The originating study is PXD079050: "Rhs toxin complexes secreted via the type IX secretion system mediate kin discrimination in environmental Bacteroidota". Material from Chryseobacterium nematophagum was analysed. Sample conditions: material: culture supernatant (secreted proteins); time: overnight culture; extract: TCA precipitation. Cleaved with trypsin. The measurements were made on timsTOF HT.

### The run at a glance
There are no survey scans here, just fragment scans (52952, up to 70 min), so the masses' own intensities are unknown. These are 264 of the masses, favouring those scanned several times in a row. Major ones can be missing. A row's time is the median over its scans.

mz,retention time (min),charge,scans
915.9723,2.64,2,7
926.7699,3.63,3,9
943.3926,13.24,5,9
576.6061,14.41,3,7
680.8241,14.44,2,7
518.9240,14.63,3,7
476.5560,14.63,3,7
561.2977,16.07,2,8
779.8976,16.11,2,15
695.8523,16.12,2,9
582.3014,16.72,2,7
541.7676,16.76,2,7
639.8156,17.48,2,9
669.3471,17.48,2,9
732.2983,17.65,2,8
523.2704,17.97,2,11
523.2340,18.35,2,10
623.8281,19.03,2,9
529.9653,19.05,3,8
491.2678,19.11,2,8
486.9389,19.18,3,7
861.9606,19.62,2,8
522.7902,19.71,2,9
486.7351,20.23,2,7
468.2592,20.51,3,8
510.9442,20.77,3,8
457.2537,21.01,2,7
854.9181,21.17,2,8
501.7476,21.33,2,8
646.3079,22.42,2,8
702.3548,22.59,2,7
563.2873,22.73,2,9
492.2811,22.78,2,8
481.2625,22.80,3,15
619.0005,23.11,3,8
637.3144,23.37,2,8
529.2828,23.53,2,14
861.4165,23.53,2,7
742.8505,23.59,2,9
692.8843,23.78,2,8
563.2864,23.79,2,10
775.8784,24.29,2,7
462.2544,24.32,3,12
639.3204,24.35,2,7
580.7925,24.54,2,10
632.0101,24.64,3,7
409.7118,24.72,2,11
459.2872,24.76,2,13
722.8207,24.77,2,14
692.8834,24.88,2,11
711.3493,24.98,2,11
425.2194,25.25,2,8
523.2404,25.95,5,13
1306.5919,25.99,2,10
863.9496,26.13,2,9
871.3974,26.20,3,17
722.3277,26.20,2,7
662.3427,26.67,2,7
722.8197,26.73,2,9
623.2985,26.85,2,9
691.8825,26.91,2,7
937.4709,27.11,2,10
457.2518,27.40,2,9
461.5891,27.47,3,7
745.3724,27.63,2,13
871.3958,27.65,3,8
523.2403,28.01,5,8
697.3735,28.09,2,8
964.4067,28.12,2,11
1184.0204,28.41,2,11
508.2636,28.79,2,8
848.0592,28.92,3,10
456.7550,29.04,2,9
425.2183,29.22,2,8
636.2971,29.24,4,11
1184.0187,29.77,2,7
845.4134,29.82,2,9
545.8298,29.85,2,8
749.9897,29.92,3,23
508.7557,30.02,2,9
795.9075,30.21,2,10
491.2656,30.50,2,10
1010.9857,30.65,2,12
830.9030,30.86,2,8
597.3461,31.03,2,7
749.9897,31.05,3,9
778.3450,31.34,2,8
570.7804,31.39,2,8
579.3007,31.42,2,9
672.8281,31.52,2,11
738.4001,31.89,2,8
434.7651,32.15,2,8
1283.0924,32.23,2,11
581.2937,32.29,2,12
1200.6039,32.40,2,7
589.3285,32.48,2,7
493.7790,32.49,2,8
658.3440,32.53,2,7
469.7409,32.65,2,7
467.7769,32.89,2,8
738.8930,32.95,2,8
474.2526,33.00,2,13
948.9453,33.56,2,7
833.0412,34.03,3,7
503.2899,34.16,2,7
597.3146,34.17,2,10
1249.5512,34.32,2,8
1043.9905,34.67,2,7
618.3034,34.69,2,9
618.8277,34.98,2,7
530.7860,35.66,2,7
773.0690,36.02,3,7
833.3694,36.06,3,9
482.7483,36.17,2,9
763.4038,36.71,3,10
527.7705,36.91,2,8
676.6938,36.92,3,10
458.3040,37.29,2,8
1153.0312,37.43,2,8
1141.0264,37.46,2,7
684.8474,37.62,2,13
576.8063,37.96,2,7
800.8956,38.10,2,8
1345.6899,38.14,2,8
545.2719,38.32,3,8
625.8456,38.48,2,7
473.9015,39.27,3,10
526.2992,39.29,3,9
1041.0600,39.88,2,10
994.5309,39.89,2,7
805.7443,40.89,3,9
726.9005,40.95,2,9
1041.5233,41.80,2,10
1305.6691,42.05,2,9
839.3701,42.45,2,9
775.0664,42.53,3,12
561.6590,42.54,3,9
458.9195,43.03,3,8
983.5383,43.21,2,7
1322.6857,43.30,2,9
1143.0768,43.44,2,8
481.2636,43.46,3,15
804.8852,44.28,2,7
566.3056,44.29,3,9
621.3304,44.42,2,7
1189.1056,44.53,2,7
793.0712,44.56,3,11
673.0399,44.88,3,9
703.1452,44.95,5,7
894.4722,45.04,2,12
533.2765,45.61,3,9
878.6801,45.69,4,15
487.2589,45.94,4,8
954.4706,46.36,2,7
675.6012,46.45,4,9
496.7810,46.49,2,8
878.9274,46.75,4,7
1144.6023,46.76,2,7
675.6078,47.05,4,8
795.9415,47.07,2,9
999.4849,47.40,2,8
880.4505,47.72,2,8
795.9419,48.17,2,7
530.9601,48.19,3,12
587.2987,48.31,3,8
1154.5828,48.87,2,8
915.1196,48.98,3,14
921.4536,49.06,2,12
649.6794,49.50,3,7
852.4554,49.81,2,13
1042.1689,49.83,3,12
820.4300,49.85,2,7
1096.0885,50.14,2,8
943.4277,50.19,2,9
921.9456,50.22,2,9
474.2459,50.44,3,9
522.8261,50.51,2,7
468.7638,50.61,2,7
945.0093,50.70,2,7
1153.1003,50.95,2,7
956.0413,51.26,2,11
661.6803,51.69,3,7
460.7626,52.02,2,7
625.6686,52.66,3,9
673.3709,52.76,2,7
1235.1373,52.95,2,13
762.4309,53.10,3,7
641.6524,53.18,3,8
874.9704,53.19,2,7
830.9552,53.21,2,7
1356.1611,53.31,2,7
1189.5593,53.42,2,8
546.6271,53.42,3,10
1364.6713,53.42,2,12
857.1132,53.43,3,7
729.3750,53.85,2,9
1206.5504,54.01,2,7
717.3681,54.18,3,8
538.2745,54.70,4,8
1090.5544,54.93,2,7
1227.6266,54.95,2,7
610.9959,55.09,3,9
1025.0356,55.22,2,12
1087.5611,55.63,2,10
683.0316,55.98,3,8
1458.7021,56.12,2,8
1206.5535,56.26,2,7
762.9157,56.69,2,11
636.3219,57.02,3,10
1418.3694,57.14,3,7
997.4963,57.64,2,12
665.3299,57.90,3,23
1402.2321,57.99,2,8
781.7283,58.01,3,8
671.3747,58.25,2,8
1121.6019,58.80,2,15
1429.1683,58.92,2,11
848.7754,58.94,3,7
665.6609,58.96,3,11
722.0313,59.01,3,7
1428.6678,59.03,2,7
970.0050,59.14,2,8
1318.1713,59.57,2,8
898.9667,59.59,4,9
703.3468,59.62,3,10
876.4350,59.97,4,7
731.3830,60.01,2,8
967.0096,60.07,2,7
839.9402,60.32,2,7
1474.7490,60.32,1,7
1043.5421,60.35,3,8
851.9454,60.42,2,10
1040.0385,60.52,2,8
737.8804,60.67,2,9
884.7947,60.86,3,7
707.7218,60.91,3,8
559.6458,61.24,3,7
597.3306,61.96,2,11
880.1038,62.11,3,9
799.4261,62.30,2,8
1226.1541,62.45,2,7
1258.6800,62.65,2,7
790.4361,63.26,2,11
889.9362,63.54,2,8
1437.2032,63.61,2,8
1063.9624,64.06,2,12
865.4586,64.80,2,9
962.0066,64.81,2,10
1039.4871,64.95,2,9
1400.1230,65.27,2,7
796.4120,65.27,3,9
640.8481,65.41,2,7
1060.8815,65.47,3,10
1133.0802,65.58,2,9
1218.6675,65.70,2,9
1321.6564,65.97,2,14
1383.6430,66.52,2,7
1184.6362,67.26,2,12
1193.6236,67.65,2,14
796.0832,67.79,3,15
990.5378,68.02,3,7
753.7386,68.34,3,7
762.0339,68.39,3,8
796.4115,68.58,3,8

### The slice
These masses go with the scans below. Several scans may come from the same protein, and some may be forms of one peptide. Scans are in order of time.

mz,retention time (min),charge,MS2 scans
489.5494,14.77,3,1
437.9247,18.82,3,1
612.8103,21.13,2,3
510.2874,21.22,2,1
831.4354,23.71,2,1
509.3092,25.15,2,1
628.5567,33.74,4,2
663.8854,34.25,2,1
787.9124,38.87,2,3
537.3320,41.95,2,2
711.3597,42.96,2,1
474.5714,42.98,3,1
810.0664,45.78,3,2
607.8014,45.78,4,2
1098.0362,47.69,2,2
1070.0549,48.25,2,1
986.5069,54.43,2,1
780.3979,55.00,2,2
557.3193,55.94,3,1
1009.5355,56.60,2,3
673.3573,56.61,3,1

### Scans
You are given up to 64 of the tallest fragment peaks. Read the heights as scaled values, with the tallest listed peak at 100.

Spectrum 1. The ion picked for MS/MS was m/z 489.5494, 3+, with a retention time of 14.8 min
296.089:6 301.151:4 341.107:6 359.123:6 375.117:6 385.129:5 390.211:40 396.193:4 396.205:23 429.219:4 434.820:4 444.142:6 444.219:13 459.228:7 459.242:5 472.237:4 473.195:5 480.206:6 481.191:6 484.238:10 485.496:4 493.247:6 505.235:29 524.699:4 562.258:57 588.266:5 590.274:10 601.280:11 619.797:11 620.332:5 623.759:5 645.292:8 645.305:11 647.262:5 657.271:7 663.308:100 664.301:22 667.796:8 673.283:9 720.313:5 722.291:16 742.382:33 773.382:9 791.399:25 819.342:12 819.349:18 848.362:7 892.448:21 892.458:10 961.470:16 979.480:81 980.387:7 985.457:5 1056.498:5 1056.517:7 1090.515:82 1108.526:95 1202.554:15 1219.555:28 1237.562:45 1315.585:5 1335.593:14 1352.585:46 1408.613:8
Match: unknown

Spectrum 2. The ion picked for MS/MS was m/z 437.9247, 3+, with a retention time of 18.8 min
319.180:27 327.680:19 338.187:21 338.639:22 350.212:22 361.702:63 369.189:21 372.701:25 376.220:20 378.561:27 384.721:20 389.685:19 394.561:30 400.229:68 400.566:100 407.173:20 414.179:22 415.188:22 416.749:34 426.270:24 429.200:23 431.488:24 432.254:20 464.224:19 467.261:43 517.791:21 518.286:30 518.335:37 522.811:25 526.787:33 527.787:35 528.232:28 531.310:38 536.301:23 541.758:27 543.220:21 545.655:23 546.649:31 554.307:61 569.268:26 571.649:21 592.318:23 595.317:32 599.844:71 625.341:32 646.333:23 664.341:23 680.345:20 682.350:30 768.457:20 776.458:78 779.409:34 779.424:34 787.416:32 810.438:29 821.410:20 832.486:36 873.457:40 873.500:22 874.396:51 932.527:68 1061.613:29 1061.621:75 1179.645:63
Match: IHKTDSIKLEK
Conf.: firm
Ion assignments:
m/z 400.229: y10+++
m/z 400.566: y10+++ iso1
m/z 416.749: y7++
m/z 432.254: p-NH3+++
m/z 467.261: y8++
m/z 531.310: y9++
m/z 595.317: b5
m/z 599.844: y10++
m/z 664.341: b6-H2O
m/z 682.350: b6
m/z 832.486: y7
m/z 1061.621: y9

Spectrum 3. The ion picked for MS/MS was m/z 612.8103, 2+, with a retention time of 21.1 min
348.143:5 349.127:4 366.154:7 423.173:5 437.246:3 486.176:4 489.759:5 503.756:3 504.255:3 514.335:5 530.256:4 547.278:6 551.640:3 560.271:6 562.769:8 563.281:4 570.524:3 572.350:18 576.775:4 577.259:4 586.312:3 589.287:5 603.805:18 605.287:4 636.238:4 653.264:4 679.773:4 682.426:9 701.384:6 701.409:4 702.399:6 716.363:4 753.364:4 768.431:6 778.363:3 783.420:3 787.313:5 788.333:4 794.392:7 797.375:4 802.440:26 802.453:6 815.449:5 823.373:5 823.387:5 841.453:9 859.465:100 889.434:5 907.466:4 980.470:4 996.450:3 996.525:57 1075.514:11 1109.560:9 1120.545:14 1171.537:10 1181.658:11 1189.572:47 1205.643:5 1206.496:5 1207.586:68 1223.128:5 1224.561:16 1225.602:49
Match: NNHGTEGLINR
Conf.: firm
Ion assignments:
m/z 348.143: b3-H2O
m/z 349.127: b3-NH3
m/z 366.154: b3
m/z 423.173: b4
m/z 489.759: y9-H2O++
m/z 547.278: y10-NH3++
m/z 572.350: y5
m/z 603.805: p-H2O++
m/z 636.238: b6-NH3
m/z 653.264: b6
m/z 701.384: y6
m/z 802.440: y7
m/z 823.373: b8
m/z 841.453: y8-H2O
m/z 859.465: y8
m/z 996.525: y9

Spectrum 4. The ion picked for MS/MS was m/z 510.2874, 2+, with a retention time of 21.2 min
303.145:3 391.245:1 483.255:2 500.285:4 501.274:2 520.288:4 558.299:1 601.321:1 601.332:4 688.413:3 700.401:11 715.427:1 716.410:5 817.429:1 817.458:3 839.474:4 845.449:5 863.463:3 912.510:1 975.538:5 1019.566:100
Match: YRVTPVER
Conf.: firm
Ion assignments:
m/z 303.145: b2-NH3
m/z 391.245: a3
m/z 483.255: y4-NH3
m/z 500.285: y4
m/z 520.288: b4
m/z 601.332: y5
m/z 688.413: a6
m/z 700.401: y6
m/z 716.410: b6
m/z 817.458: a7
m/z 839.474: y7-NH3
m/z 845.449: b7
m/z 1019.566: p

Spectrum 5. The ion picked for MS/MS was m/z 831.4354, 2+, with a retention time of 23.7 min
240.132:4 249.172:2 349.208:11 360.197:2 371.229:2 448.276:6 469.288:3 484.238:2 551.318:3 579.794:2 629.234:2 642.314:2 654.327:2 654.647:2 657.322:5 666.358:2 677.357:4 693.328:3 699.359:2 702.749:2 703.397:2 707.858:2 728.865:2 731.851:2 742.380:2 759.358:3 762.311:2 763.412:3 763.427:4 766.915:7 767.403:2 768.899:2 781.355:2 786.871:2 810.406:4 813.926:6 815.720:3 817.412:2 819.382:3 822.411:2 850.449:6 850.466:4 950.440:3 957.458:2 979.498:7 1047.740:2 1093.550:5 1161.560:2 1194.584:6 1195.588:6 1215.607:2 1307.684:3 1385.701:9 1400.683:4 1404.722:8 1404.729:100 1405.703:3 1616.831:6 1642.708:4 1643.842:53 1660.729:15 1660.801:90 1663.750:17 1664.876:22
Match: EKPLTNESSEVVTTK
Conf.: firm
Ion assignments:
m/z 240.132: b2-H2O
m/z 349.208: y3
m/z 448.276: y4
m/z 551.318: b5-H2O
m/z 654.327: y12++
m/z 657.322: b12++
m/z 666.358: b6-NH3
m/z 707.858: b13++
m/z 763.412: y7
m/z 766.915: y14++
m/z 850.449: y8
m/z 979.498: y9
m/z 1093.550: y10
m/z 1194.584: y11
m/z 1195.588: y11 iso1
m/z 1307.684: y12
m/z 1404.722: y13

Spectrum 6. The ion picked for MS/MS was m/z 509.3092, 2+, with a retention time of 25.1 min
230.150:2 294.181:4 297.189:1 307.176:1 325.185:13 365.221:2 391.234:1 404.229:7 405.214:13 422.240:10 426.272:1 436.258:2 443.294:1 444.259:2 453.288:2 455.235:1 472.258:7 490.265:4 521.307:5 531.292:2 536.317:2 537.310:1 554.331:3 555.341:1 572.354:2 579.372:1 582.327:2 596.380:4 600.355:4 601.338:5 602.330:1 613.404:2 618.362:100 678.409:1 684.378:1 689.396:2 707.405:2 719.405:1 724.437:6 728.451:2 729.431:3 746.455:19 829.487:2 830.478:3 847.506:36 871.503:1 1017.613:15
Match: GITKPVQFK
Conf.: firm
Ion assignments:
m/z 230.150: internal TK
m/z 294.181: y2
m/z 325.185: internal PVQ
m/z 365.221: y6-NH3++
m/z 404.229: y3-H2O
m/z 405.214: y3-NH3
m/z 422.240: y3
m/z 426.272: internal TKPV
m/z 436.258: b8++
m/z 472.258: internal PVQF
m/z 521.307: y4
m/z 596.380: b6
m/z 601.338: y5-NH3
m/z 618.362: y5
m/z 707.405: b7-NH3
m/z 724.437: b7
m/z 729.431: y6-NH3
m/z 746.455: y6
m/z 829.487: y7-H2O
m/z 830.478: y7-NH3
m/z 847.506: y7
m/z 871.503: b8
m/z 1017.613: p

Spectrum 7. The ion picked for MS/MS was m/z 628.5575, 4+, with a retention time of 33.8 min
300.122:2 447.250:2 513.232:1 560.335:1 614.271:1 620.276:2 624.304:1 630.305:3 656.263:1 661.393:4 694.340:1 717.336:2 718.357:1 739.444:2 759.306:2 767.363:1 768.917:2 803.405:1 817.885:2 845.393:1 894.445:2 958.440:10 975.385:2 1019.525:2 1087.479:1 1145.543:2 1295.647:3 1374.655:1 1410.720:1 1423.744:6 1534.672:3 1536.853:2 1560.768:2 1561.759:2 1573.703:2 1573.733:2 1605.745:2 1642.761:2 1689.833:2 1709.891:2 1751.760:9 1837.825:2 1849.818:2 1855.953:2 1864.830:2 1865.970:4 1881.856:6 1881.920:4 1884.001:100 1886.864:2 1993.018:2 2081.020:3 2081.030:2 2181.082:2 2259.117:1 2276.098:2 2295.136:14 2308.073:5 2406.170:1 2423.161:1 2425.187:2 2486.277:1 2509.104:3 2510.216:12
Match: SENTSHFGDIKFESGDVTIKDGK
Conf.: firm
Ion assignments:
m/z 447.250: y4
m/z 560.335: y5
m/z 624.304: p-NH3++++
m/z 656.263: b6
m/z 661.393: y6
m/z 768.917: y14++
m/z 975.385: b9
m/z 1019.525: y10
m/z 1145.543: b21-H2O++
m/z 1295.647: y12
m/z 1423.744: y13
m/z 1536.853: y14
m/z 1751.760: b16
m/z 1855.953: y17
m/z 1993.018: y18
m/z 2181.082: y20
m/z 2295.136: y21
m/z 2308.073: b21
m/z 2406.170: y22-H2O

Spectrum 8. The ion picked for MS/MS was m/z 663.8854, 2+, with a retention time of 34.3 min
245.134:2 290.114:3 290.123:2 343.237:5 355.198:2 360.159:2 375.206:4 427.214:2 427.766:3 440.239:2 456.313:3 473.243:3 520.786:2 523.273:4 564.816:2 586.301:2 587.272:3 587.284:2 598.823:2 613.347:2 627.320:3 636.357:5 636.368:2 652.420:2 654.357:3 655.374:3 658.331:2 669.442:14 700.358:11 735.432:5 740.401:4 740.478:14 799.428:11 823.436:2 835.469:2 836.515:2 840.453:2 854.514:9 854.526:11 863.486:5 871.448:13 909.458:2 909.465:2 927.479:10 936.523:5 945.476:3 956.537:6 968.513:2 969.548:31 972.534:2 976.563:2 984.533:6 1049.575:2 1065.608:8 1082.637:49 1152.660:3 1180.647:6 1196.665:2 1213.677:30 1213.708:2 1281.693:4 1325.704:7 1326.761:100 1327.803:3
Match: IMLDNAGRLPVK
Conf.: firm
Ion assignments:
m/z 245.134: b2
m/z 343.237: y3
m/z 360.159: internal MLD
m/z 427.766: y8++
m/z 456.313: y4
m/z 473.243: b4
m/z 587.284: b5
m/z 598.823: y11-NH3++
m/z 652.420: y6-NH3
m/z 655.374: p-NH3++
m/z 658.331: b6
m/z 669.442: y6
m/z 740.478: y7
m/z 854.526: y8
m/z 871.448: b8
m/z 956.537: a9
m/z 969.548: y9
m/z 984.533: b9
m/z 1065.608: y10-NH3
m/z 1082.637: y10
m/z 1152.660: a11
m/z 1180.647: b11
m/z 1196.665: y11-NH3
m/z 1213.677: y11
m/z 1326.761: p

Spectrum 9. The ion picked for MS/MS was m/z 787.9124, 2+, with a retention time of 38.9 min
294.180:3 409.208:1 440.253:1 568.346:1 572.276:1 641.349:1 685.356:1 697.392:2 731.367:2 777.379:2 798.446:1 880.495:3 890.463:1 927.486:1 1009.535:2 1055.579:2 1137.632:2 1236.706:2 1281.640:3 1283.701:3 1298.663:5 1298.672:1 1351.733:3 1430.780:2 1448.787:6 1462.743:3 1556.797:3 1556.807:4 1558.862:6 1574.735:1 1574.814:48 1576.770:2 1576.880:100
Match: IYNEKEIIYDFK
Conf.: good
Ion assignments:
m/z 294.180: y2
m/z 409.208: y3
m/z 572.276: y4
m/z 685.356: y5
m/z 731.367: y11++
m/z 777.379: b6
m/z 798.446: y6
m/z 890.463: b7
m/z 927.486: y7
m/z 1055.579: y8
m/z 1281.640: b10
m/z 1298.663: y10
m/z 1574.814: p

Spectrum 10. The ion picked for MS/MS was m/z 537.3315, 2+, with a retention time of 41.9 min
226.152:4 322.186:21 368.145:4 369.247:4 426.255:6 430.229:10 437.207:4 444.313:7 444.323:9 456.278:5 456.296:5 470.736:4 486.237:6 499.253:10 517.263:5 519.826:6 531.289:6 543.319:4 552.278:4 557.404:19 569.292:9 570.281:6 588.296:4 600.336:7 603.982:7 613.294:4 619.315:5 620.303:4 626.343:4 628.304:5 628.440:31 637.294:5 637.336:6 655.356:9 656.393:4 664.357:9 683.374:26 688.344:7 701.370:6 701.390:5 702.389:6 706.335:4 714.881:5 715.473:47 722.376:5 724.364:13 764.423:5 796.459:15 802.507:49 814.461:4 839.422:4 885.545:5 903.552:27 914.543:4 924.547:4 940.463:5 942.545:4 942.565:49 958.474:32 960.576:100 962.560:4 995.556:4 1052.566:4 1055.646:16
Match: IGTSSALALIK
Conf.: firm
Ion assignments:
m/z 444.323: y4
m/z 499.253: b6-H2O
m/z 517.263: b6
m/z 557.404: y5
m/z 628.440: y6
m/z 683.374: b8-H2O
m/z 701.390: b8
m/z 715.473: y7
m/z 796.459: b9-H2O
m/z 802.507: y8
m/z 814.461: b9
m/z 885.545: y9-H2O
m/z 903.552: y9
m/z 942.565: y10-H2O
m/z 960.576: y10

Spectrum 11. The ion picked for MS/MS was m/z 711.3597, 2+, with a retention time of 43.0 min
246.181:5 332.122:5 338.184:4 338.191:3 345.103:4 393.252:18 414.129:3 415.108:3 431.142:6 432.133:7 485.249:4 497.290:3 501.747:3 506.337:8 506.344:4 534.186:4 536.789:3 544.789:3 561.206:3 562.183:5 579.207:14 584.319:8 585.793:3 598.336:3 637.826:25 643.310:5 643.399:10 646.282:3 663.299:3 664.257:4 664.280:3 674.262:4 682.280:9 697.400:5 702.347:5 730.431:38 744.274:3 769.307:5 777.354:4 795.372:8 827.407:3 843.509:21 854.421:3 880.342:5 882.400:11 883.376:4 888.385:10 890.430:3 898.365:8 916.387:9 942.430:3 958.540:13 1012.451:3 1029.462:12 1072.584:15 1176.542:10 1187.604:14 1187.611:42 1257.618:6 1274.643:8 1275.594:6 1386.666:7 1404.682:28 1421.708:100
Match: FSDNDLSHIFVK
Conf.: firm
Ion assignments:
m/z 246.181: y2
m/z 332.122: b3-H2O
m/z 338.184: internal LSH
m/z 393.252: y3
m/z 485.249: internal SHIF
m/z 497.290: internal HIFV
m/z 506.337: y4
m/z 536.789: y9++
m/z 562.183: b5-NH3
m/z 579.207: b5
m/z 585.793: y10-NH3++
m/z 637.826: y11++
m/z 643.399: y5
m/z 702.347: p-H2O++
m/z 730.431: y6
m/z 843.509: y7
m/z 888.385: a8
m/z 898.365: b8-H2O
m/z 916.387: b8
m/z 958.540: y8
m/z 1012.451: b9-NH3
m/z 1029.462: b9
m/z 1072.584: y9
m/z 1176.542: b10
m/z 1187.604: y10
m/z 1257.618: y11-NH3
m/z 1274.643: y11
m/z 1275.594: b11
m/z 1421.708: p

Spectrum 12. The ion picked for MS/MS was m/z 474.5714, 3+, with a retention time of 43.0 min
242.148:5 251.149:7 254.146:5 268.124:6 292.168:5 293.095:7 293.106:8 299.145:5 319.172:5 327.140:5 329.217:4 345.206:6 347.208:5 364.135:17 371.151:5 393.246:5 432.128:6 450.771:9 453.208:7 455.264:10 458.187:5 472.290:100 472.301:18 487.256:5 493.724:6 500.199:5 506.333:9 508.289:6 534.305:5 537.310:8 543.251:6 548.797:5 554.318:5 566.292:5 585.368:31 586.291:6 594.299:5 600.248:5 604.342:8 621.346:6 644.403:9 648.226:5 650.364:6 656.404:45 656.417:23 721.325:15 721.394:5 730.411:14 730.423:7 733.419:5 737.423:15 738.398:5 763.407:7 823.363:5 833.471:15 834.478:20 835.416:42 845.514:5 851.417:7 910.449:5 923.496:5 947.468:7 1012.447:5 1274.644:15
Same neutral mass as scan 11, in a different charge state and at about the same time. The peaks in common include scan 11's y3, y4, y6 and y11.
Match: FSDNDLSHIFVK
Conf.: good
Ion assignments:
m/z 393.246: y3
m/z 506.333: y4
m/z 594.299: y10++
m/z 730.423: y6
m/z 1012.447: b9-NH3
m/z 1274.644: y11

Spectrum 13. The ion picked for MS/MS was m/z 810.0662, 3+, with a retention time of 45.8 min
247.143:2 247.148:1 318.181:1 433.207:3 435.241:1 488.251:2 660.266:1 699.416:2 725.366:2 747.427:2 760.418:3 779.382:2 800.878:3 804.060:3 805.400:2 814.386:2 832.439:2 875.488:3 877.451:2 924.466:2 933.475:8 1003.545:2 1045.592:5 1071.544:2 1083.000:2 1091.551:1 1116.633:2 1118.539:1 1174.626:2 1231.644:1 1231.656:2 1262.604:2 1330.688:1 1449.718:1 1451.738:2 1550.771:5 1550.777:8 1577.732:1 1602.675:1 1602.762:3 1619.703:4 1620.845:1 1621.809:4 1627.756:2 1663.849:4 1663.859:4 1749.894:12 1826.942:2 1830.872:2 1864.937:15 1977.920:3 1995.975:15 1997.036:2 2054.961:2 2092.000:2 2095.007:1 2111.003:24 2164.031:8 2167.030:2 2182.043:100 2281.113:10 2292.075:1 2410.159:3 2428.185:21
Match: FVADMNSLTSMDLKDDAEKLGK
Conf.: firm
Ion assignments:
m/z 247.143: b2
m/z 318.181: b3
m/z 433.207: b4
m/z 488.251: internal MDLK
m/z 725.366: y13++
m/z 760.418: y7
m/z 804.060: p-H2O+++
m/z 832.439: y15++
m/z 924.466: y17-NH3++
m/z 1003.545: y9
m/z 1083.000: y20-NH3++
m/z 1116.633: y10
m/z 1231.656: y11
m/z 1449.718: y13
m/z 1550.771: y14
m/z 1663.859: y15
m/z 1864.937: y17
m/z 1995.975: y18
m/z 2111.003: y19
m/z 2164.031: y20-H2O
m/z 2182.043: y20
m/z 2281.113: y21
m/z 2428.185: p
Likely also present: STEEEGIQSITDALK (2+), giving y7 747.427, y8 875.488, y10 1045.592, y11 1174.626

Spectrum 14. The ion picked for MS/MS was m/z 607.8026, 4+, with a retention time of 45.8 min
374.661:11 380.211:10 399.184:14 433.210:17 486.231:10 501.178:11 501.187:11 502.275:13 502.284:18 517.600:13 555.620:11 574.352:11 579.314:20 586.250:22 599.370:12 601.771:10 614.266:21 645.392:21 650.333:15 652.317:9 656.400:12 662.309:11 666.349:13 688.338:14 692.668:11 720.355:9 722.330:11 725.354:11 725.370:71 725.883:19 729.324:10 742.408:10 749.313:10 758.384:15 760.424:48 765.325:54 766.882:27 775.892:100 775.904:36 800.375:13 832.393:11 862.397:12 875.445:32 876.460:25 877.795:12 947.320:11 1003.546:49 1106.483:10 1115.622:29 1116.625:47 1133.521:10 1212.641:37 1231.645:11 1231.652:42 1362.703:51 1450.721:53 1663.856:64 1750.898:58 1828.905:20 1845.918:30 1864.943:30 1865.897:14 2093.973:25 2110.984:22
Same neutral mass as scan 13, at another charge and at about the same time. The peaks in common include scan 13's y7, y9, y10, y11, y13++, y15, y17 and y19.
Match: FVADMNSLTSMDLKDDAEKLGK
Conf.: firm
Ion assignments:
m/z 433.210: b4
m/z 502.275: y9++
m/z 517.600: y14+++
m/z 574.352: y5
m/z 645.392: y6
m/z 725.370: y13++
m/z 742.408: y7-H2O
m/z 760.424: y7
m/z 765.325: b7
m/z 766.882: y14-H2O++
m/z 775.892: y14++
m/z 875.445: y8
m/z 1003.546: y9
m/z 1116.625: y10
m/z 1231.652: y11
m/z 1362.703: y12
m/z 1663.856: y15
m/z 1750.898: y16
m/z 1864.943: y17
m/z 2093.973: b19-H2O
m/z 2110.984: y19

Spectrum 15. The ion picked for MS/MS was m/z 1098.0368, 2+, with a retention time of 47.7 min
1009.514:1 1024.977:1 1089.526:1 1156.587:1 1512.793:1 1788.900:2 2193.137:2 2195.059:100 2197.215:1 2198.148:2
Match: SGDFFEVEKFPTASYEITK
Conf.: good
Ion assignments:
m/z 1009.514: y9
m/z 1024.977: b18++
m/z 1089.526: p-NH3++
m/z 1156.587: y10
m/z 1512.793: y13
m/z 1788.900: y15
m/z 2195.059: p

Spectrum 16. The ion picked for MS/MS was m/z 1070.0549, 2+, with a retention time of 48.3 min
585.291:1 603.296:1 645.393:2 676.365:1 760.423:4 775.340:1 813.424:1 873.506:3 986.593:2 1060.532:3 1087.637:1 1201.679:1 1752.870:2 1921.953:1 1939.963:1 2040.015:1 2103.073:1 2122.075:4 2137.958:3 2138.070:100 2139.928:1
Match: VTSVSEGDYNTLLDGNLTIK
Conf.: firm
Ion assignments:
m/z 585.291: b6-H2O
m/z 603.296: b6
m/z 645.393: y6
m/z 760.423: y7
m/z 873.506: y8
m/z 986.593: y9
m/z 1087.637: y10
m/z 1201.679: y11
m/z 1752.870: y16
m/z 1921.953: y18-NH3
m/z 2040.015: y19

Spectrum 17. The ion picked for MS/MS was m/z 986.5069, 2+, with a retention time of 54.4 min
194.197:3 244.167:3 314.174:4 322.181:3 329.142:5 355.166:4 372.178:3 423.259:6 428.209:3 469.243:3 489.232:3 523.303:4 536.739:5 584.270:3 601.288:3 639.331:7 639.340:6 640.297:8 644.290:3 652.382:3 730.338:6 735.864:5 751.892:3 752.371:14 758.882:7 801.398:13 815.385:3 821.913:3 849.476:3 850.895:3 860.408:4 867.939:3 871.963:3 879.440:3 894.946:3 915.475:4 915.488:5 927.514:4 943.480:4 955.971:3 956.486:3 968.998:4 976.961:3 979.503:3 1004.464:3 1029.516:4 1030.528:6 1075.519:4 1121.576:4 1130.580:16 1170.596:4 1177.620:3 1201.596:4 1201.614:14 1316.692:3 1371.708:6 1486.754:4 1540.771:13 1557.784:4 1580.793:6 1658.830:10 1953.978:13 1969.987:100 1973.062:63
Match: ALETADGLATNLYDTYIK
Conf.: firm
Ion assignments:
m/z 314.174: b3
m/z 423.259: y3
m/z 601.288: b6
m/z 639.331: y5
m/z 640.297: b7-H2O
m/z 915.488: y7
m/z 943.480: b10
m/z 1029.516: y8
m/z 1130.580: y9
m/z 1170.596: b12
m/z 1201.614: y10
m/z 1371.708: y12
m/z 1486.754: y13
m/z 1540.771: y14-NH3
m/z 1557.784: y14
m/z 1658.830: y15

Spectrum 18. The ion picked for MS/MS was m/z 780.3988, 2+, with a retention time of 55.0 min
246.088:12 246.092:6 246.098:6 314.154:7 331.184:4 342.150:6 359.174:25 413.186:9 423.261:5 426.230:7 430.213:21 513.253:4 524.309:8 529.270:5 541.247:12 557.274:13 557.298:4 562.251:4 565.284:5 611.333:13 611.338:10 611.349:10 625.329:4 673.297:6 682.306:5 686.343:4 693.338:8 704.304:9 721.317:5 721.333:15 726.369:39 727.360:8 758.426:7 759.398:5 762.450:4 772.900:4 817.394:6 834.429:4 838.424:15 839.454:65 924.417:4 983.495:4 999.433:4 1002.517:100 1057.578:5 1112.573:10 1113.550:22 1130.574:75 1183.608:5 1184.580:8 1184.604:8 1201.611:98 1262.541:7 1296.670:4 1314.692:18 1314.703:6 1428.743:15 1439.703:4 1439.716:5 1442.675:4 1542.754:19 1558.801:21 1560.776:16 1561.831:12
Match: MNIAQYLDSTYLK
Conf.: firm
Ion assignments:
m/z 246.092: b2
m/z 331.184: a3
m/z 342.150: b3-NH3
m/z 359.174: b3
m/z 413.186: b4-NH3
m/z 423.261: y3
m/z 430.213: b4
m/z 524.309: y4
m/z 541.247: b5-NH3
m/z 557.274: y9-NH3++
m/z 611.338: y5
m/z 693.338: a6
m/z 704.304: b6-NH3
m/z 721.333: b6
m/z 726.369: y6
m/z 817.394: b7-NH3
m/z 834.429: b7
m/z 839.454: y7
m/z 1002.517: y8
m/z 1112.573: y9-H2O
m/z 1113.550: y9-NH3
m/z 1130.574: y9
m/z 1183.608: y10-H2O
m/z 1184.580: y10-NH3
m/z 1201.611: y10
m/z 1296.670: y11-H2O
m/z 1314.692: y11
m/z 1428.743: y12

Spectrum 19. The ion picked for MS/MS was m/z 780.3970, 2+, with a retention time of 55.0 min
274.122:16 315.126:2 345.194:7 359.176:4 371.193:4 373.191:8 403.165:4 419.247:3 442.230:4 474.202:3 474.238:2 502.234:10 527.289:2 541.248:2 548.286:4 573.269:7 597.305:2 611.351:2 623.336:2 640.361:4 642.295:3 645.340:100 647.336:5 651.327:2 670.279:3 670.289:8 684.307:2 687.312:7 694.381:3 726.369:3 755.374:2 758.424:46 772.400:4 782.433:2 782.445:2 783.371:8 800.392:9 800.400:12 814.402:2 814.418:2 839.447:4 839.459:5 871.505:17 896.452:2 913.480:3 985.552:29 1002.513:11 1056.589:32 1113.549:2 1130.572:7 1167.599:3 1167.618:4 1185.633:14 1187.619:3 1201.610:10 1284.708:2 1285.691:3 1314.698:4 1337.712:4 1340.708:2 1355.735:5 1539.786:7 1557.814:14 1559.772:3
Same precursor as scan 18 and at about the same time. The peaks in common include that scan's b3, y6, y7, y8, y9, y10 and y11.
Match: MNIAQYLDSTYLK
Conf.: good
Ion assignments:
m/z 359.176: b3
m/z 541.248: b5-NH3
m/z 726.369: y6
m/z 839.447: y7
m/z 1002.513: y8
m/z 1113.549: y9-NH3
m/z 1130.572: y9
m/z 1201.610: y10
m/z 1314.698: y11
m/z 1559.772: p

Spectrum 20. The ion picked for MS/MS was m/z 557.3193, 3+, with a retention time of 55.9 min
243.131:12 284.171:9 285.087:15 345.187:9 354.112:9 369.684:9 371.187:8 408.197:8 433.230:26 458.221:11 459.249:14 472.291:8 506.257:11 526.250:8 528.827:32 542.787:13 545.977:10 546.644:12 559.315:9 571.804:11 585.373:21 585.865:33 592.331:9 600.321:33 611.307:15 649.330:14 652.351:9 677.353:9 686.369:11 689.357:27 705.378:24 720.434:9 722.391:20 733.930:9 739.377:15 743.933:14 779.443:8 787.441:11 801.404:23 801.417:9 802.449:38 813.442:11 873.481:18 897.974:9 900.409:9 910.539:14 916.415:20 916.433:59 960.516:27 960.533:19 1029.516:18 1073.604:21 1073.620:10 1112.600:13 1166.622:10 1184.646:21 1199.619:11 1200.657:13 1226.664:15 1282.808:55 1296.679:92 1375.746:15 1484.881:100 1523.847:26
Match: LLLEQISALYELHK
Conf.: good
Ion assignments:
m/z 284.171: y2
m/z 345.187: y5++
m/z 592.331: y10-H2O++
m/z 689.357: y5
m/z 722.391: y12++
m/z 802.449: y6
m/z 873.481: y7
m/z 960.516: y8
m/z 1073.604: y9
m/z 1184.646: y10-NH3
m/z 1523.847: b13
Likely also present: FLLPGIIDDQVHFR (3+), giving y3 459.249, y5 686.369, y6 801.404, y7 916.433, y8 1029.516, b10 1112.600, y10 1199.619

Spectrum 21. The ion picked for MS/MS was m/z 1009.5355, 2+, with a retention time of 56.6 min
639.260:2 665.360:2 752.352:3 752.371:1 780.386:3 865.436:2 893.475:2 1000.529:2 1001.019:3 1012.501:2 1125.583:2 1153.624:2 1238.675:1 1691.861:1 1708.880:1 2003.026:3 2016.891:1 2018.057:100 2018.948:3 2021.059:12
Match: C[Carbamidomethyl]LNHNILFLIDNQLYK
Conf.: firm
Ion assignments:
m/z 639.260: b5
m/z 665.360: y5
m/z 752.352: b6
m/z 780.386: y6
m/z 865.436: b7
m/z 893.475: y7
m/z 1000.529: p-H2O++
m/z 1001.019: p-NH3++
m/z 1012.501: b8
m/z 1125.583: b9
m/z 1153.624: y9
m/z 1238.675: b10
m/z 1691.861: b14-NH3
m/z 1708.880: b14
m/z 2018.057: p

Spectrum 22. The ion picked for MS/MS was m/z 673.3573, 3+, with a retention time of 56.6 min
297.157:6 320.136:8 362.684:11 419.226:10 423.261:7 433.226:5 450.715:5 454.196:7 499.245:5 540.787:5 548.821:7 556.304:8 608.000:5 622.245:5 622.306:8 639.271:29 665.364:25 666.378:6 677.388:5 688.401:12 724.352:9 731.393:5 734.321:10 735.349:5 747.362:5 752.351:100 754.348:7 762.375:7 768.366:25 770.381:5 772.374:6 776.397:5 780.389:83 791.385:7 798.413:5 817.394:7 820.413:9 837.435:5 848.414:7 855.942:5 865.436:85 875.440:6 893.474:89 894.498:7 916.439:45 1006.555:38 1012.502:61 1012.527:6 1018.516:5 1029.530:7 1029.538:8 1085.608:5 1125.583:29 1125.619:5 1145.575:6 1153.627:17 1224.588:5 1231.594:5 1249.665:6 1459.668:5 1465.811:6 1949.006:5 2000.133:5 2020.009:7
The same neutral mass as scan 21, in a different charge state and at about the same time. The peaks in common include scan 21's b6, b7, b8, b9, y5, y6, y7 and y9.
Match: C[Carbamidomethyl]LNHNILFLIDNQLYK
Conf.: firm
Ion assignments:
m/z 320.136: b5++
m/z 423.261: y3
m/z 433.226: b7++
m/z 622.245: b5-NH3
m/z 639.271: b5
m/z 665.364: y5
m/z 724.352: a6
m/z 752.351: b6
m/z 762.375: y6-H2O
m/z 780.389: y6
m/z 798.413: b13++
m/z 848.414: b7-NH3
m/z 865.436: b7
m/z 893.474: y7
m/z 1006.555: y8
m/z 1012.502: b8
m/z 1125.583: b9
m/z 1153.627: y9

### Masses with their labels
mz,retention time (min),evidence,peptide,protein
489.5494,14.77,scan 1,unknown,-
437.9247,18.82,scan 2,IHKTDSIKLEK,Uncharacterized protein (A0A3M7LCL7)
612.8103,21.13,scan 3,NNHGTEGLINR,Uncharacterized protein (A0A3M7LCL7)
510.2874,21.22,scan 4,YRVTPVER,Uncharacterized protein (A0A3M7LCL7)
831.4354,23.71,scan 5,EKPLTNESSEVVTTK,YceI family protein (A0A3M7L848)
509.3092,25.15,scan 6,GITKPVQFK,YceI family protein (A0A3M7L848)
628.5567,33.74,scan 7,SENTSHFGDIKFESGDVTIKDGK,YceI family protein (A0A3M7L848)
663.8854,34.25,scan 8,IMLDNAGRLPVK,deoC
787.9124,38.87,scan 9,IYNEKEIIYDFK,Uncharacterized protein (A0A3M7LCL7)
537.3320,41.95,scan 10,IGTSSALALIK,deoC
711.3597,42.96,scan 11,FSDNDLSHIFVK,deoC
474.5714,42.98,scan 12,FSDNDLSHIFVK,deoC
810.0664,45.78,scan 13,FVADMNSLTSMDLKDDAEKLGK,YceI family protein (A0A3M7L848)
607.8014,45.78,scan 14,FVADMNSLTSMDLKDDAEKLGK,YceI family protein (A0A3M7L848)
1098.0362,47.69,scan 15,SGDFFEVEKFPTASYEITK,YceI family protein (A0A3M7L848)
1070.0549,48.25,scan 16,VTSVSEGDYNTLLDGNLTIK,YceI family protein (A0A3M7L848)
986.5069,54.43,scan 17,ALETADGLATNLYDTYIK,Insulinase family protein (A0A3M7THY2)
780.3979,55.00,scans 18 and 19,MNIAQYLDSTYLK,deoC
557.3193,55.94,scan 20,LLLEQISALYELHK,Insulinase family protein (A0A3M7THY2)
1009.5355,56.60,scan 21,C[Carbamidomethyl]LNHNILFLIDNQLYK,Uncharacterized protein (A0A3M7LCL7)
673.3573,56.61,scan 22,C[Carbamidomethyl]LNHNILFLIDNQLYK,Uncharacterized protein (A0A3M7LCL7)

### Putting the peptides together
- Scans 2, 3, 4, 9, 21 and 22: 5 peptides of Uncharacterized protein (D1632_10245, A0A3M7LCL7). These scans cover residues 13-23, 40-70 and 81-96 of its 102 residues.
- Scans 5, 6, 7, 13, 14, 15 and 16: 6 peptides of YceI family protein (D1632_15250, A0A3M7L848). These scans cover residues 25-39, 63-85, 91-112 and 119-166 of its 219 residues.
- Scans 8, 10, 11, 12, 18 and 19: 4 peptides of Deoxyribose-phosphate aldolase (deoC, A0A3M7L5D9). These scans cover residues 1-13, 162-173, 196-207 and 229-239 of its 247 residues.
- Scans 17 and 20: 2 peptides of Insulinase family protein (D1631_14910, A0A3M7THY2). These scans cover residues 96-109 and 425-442 of its 955 residues.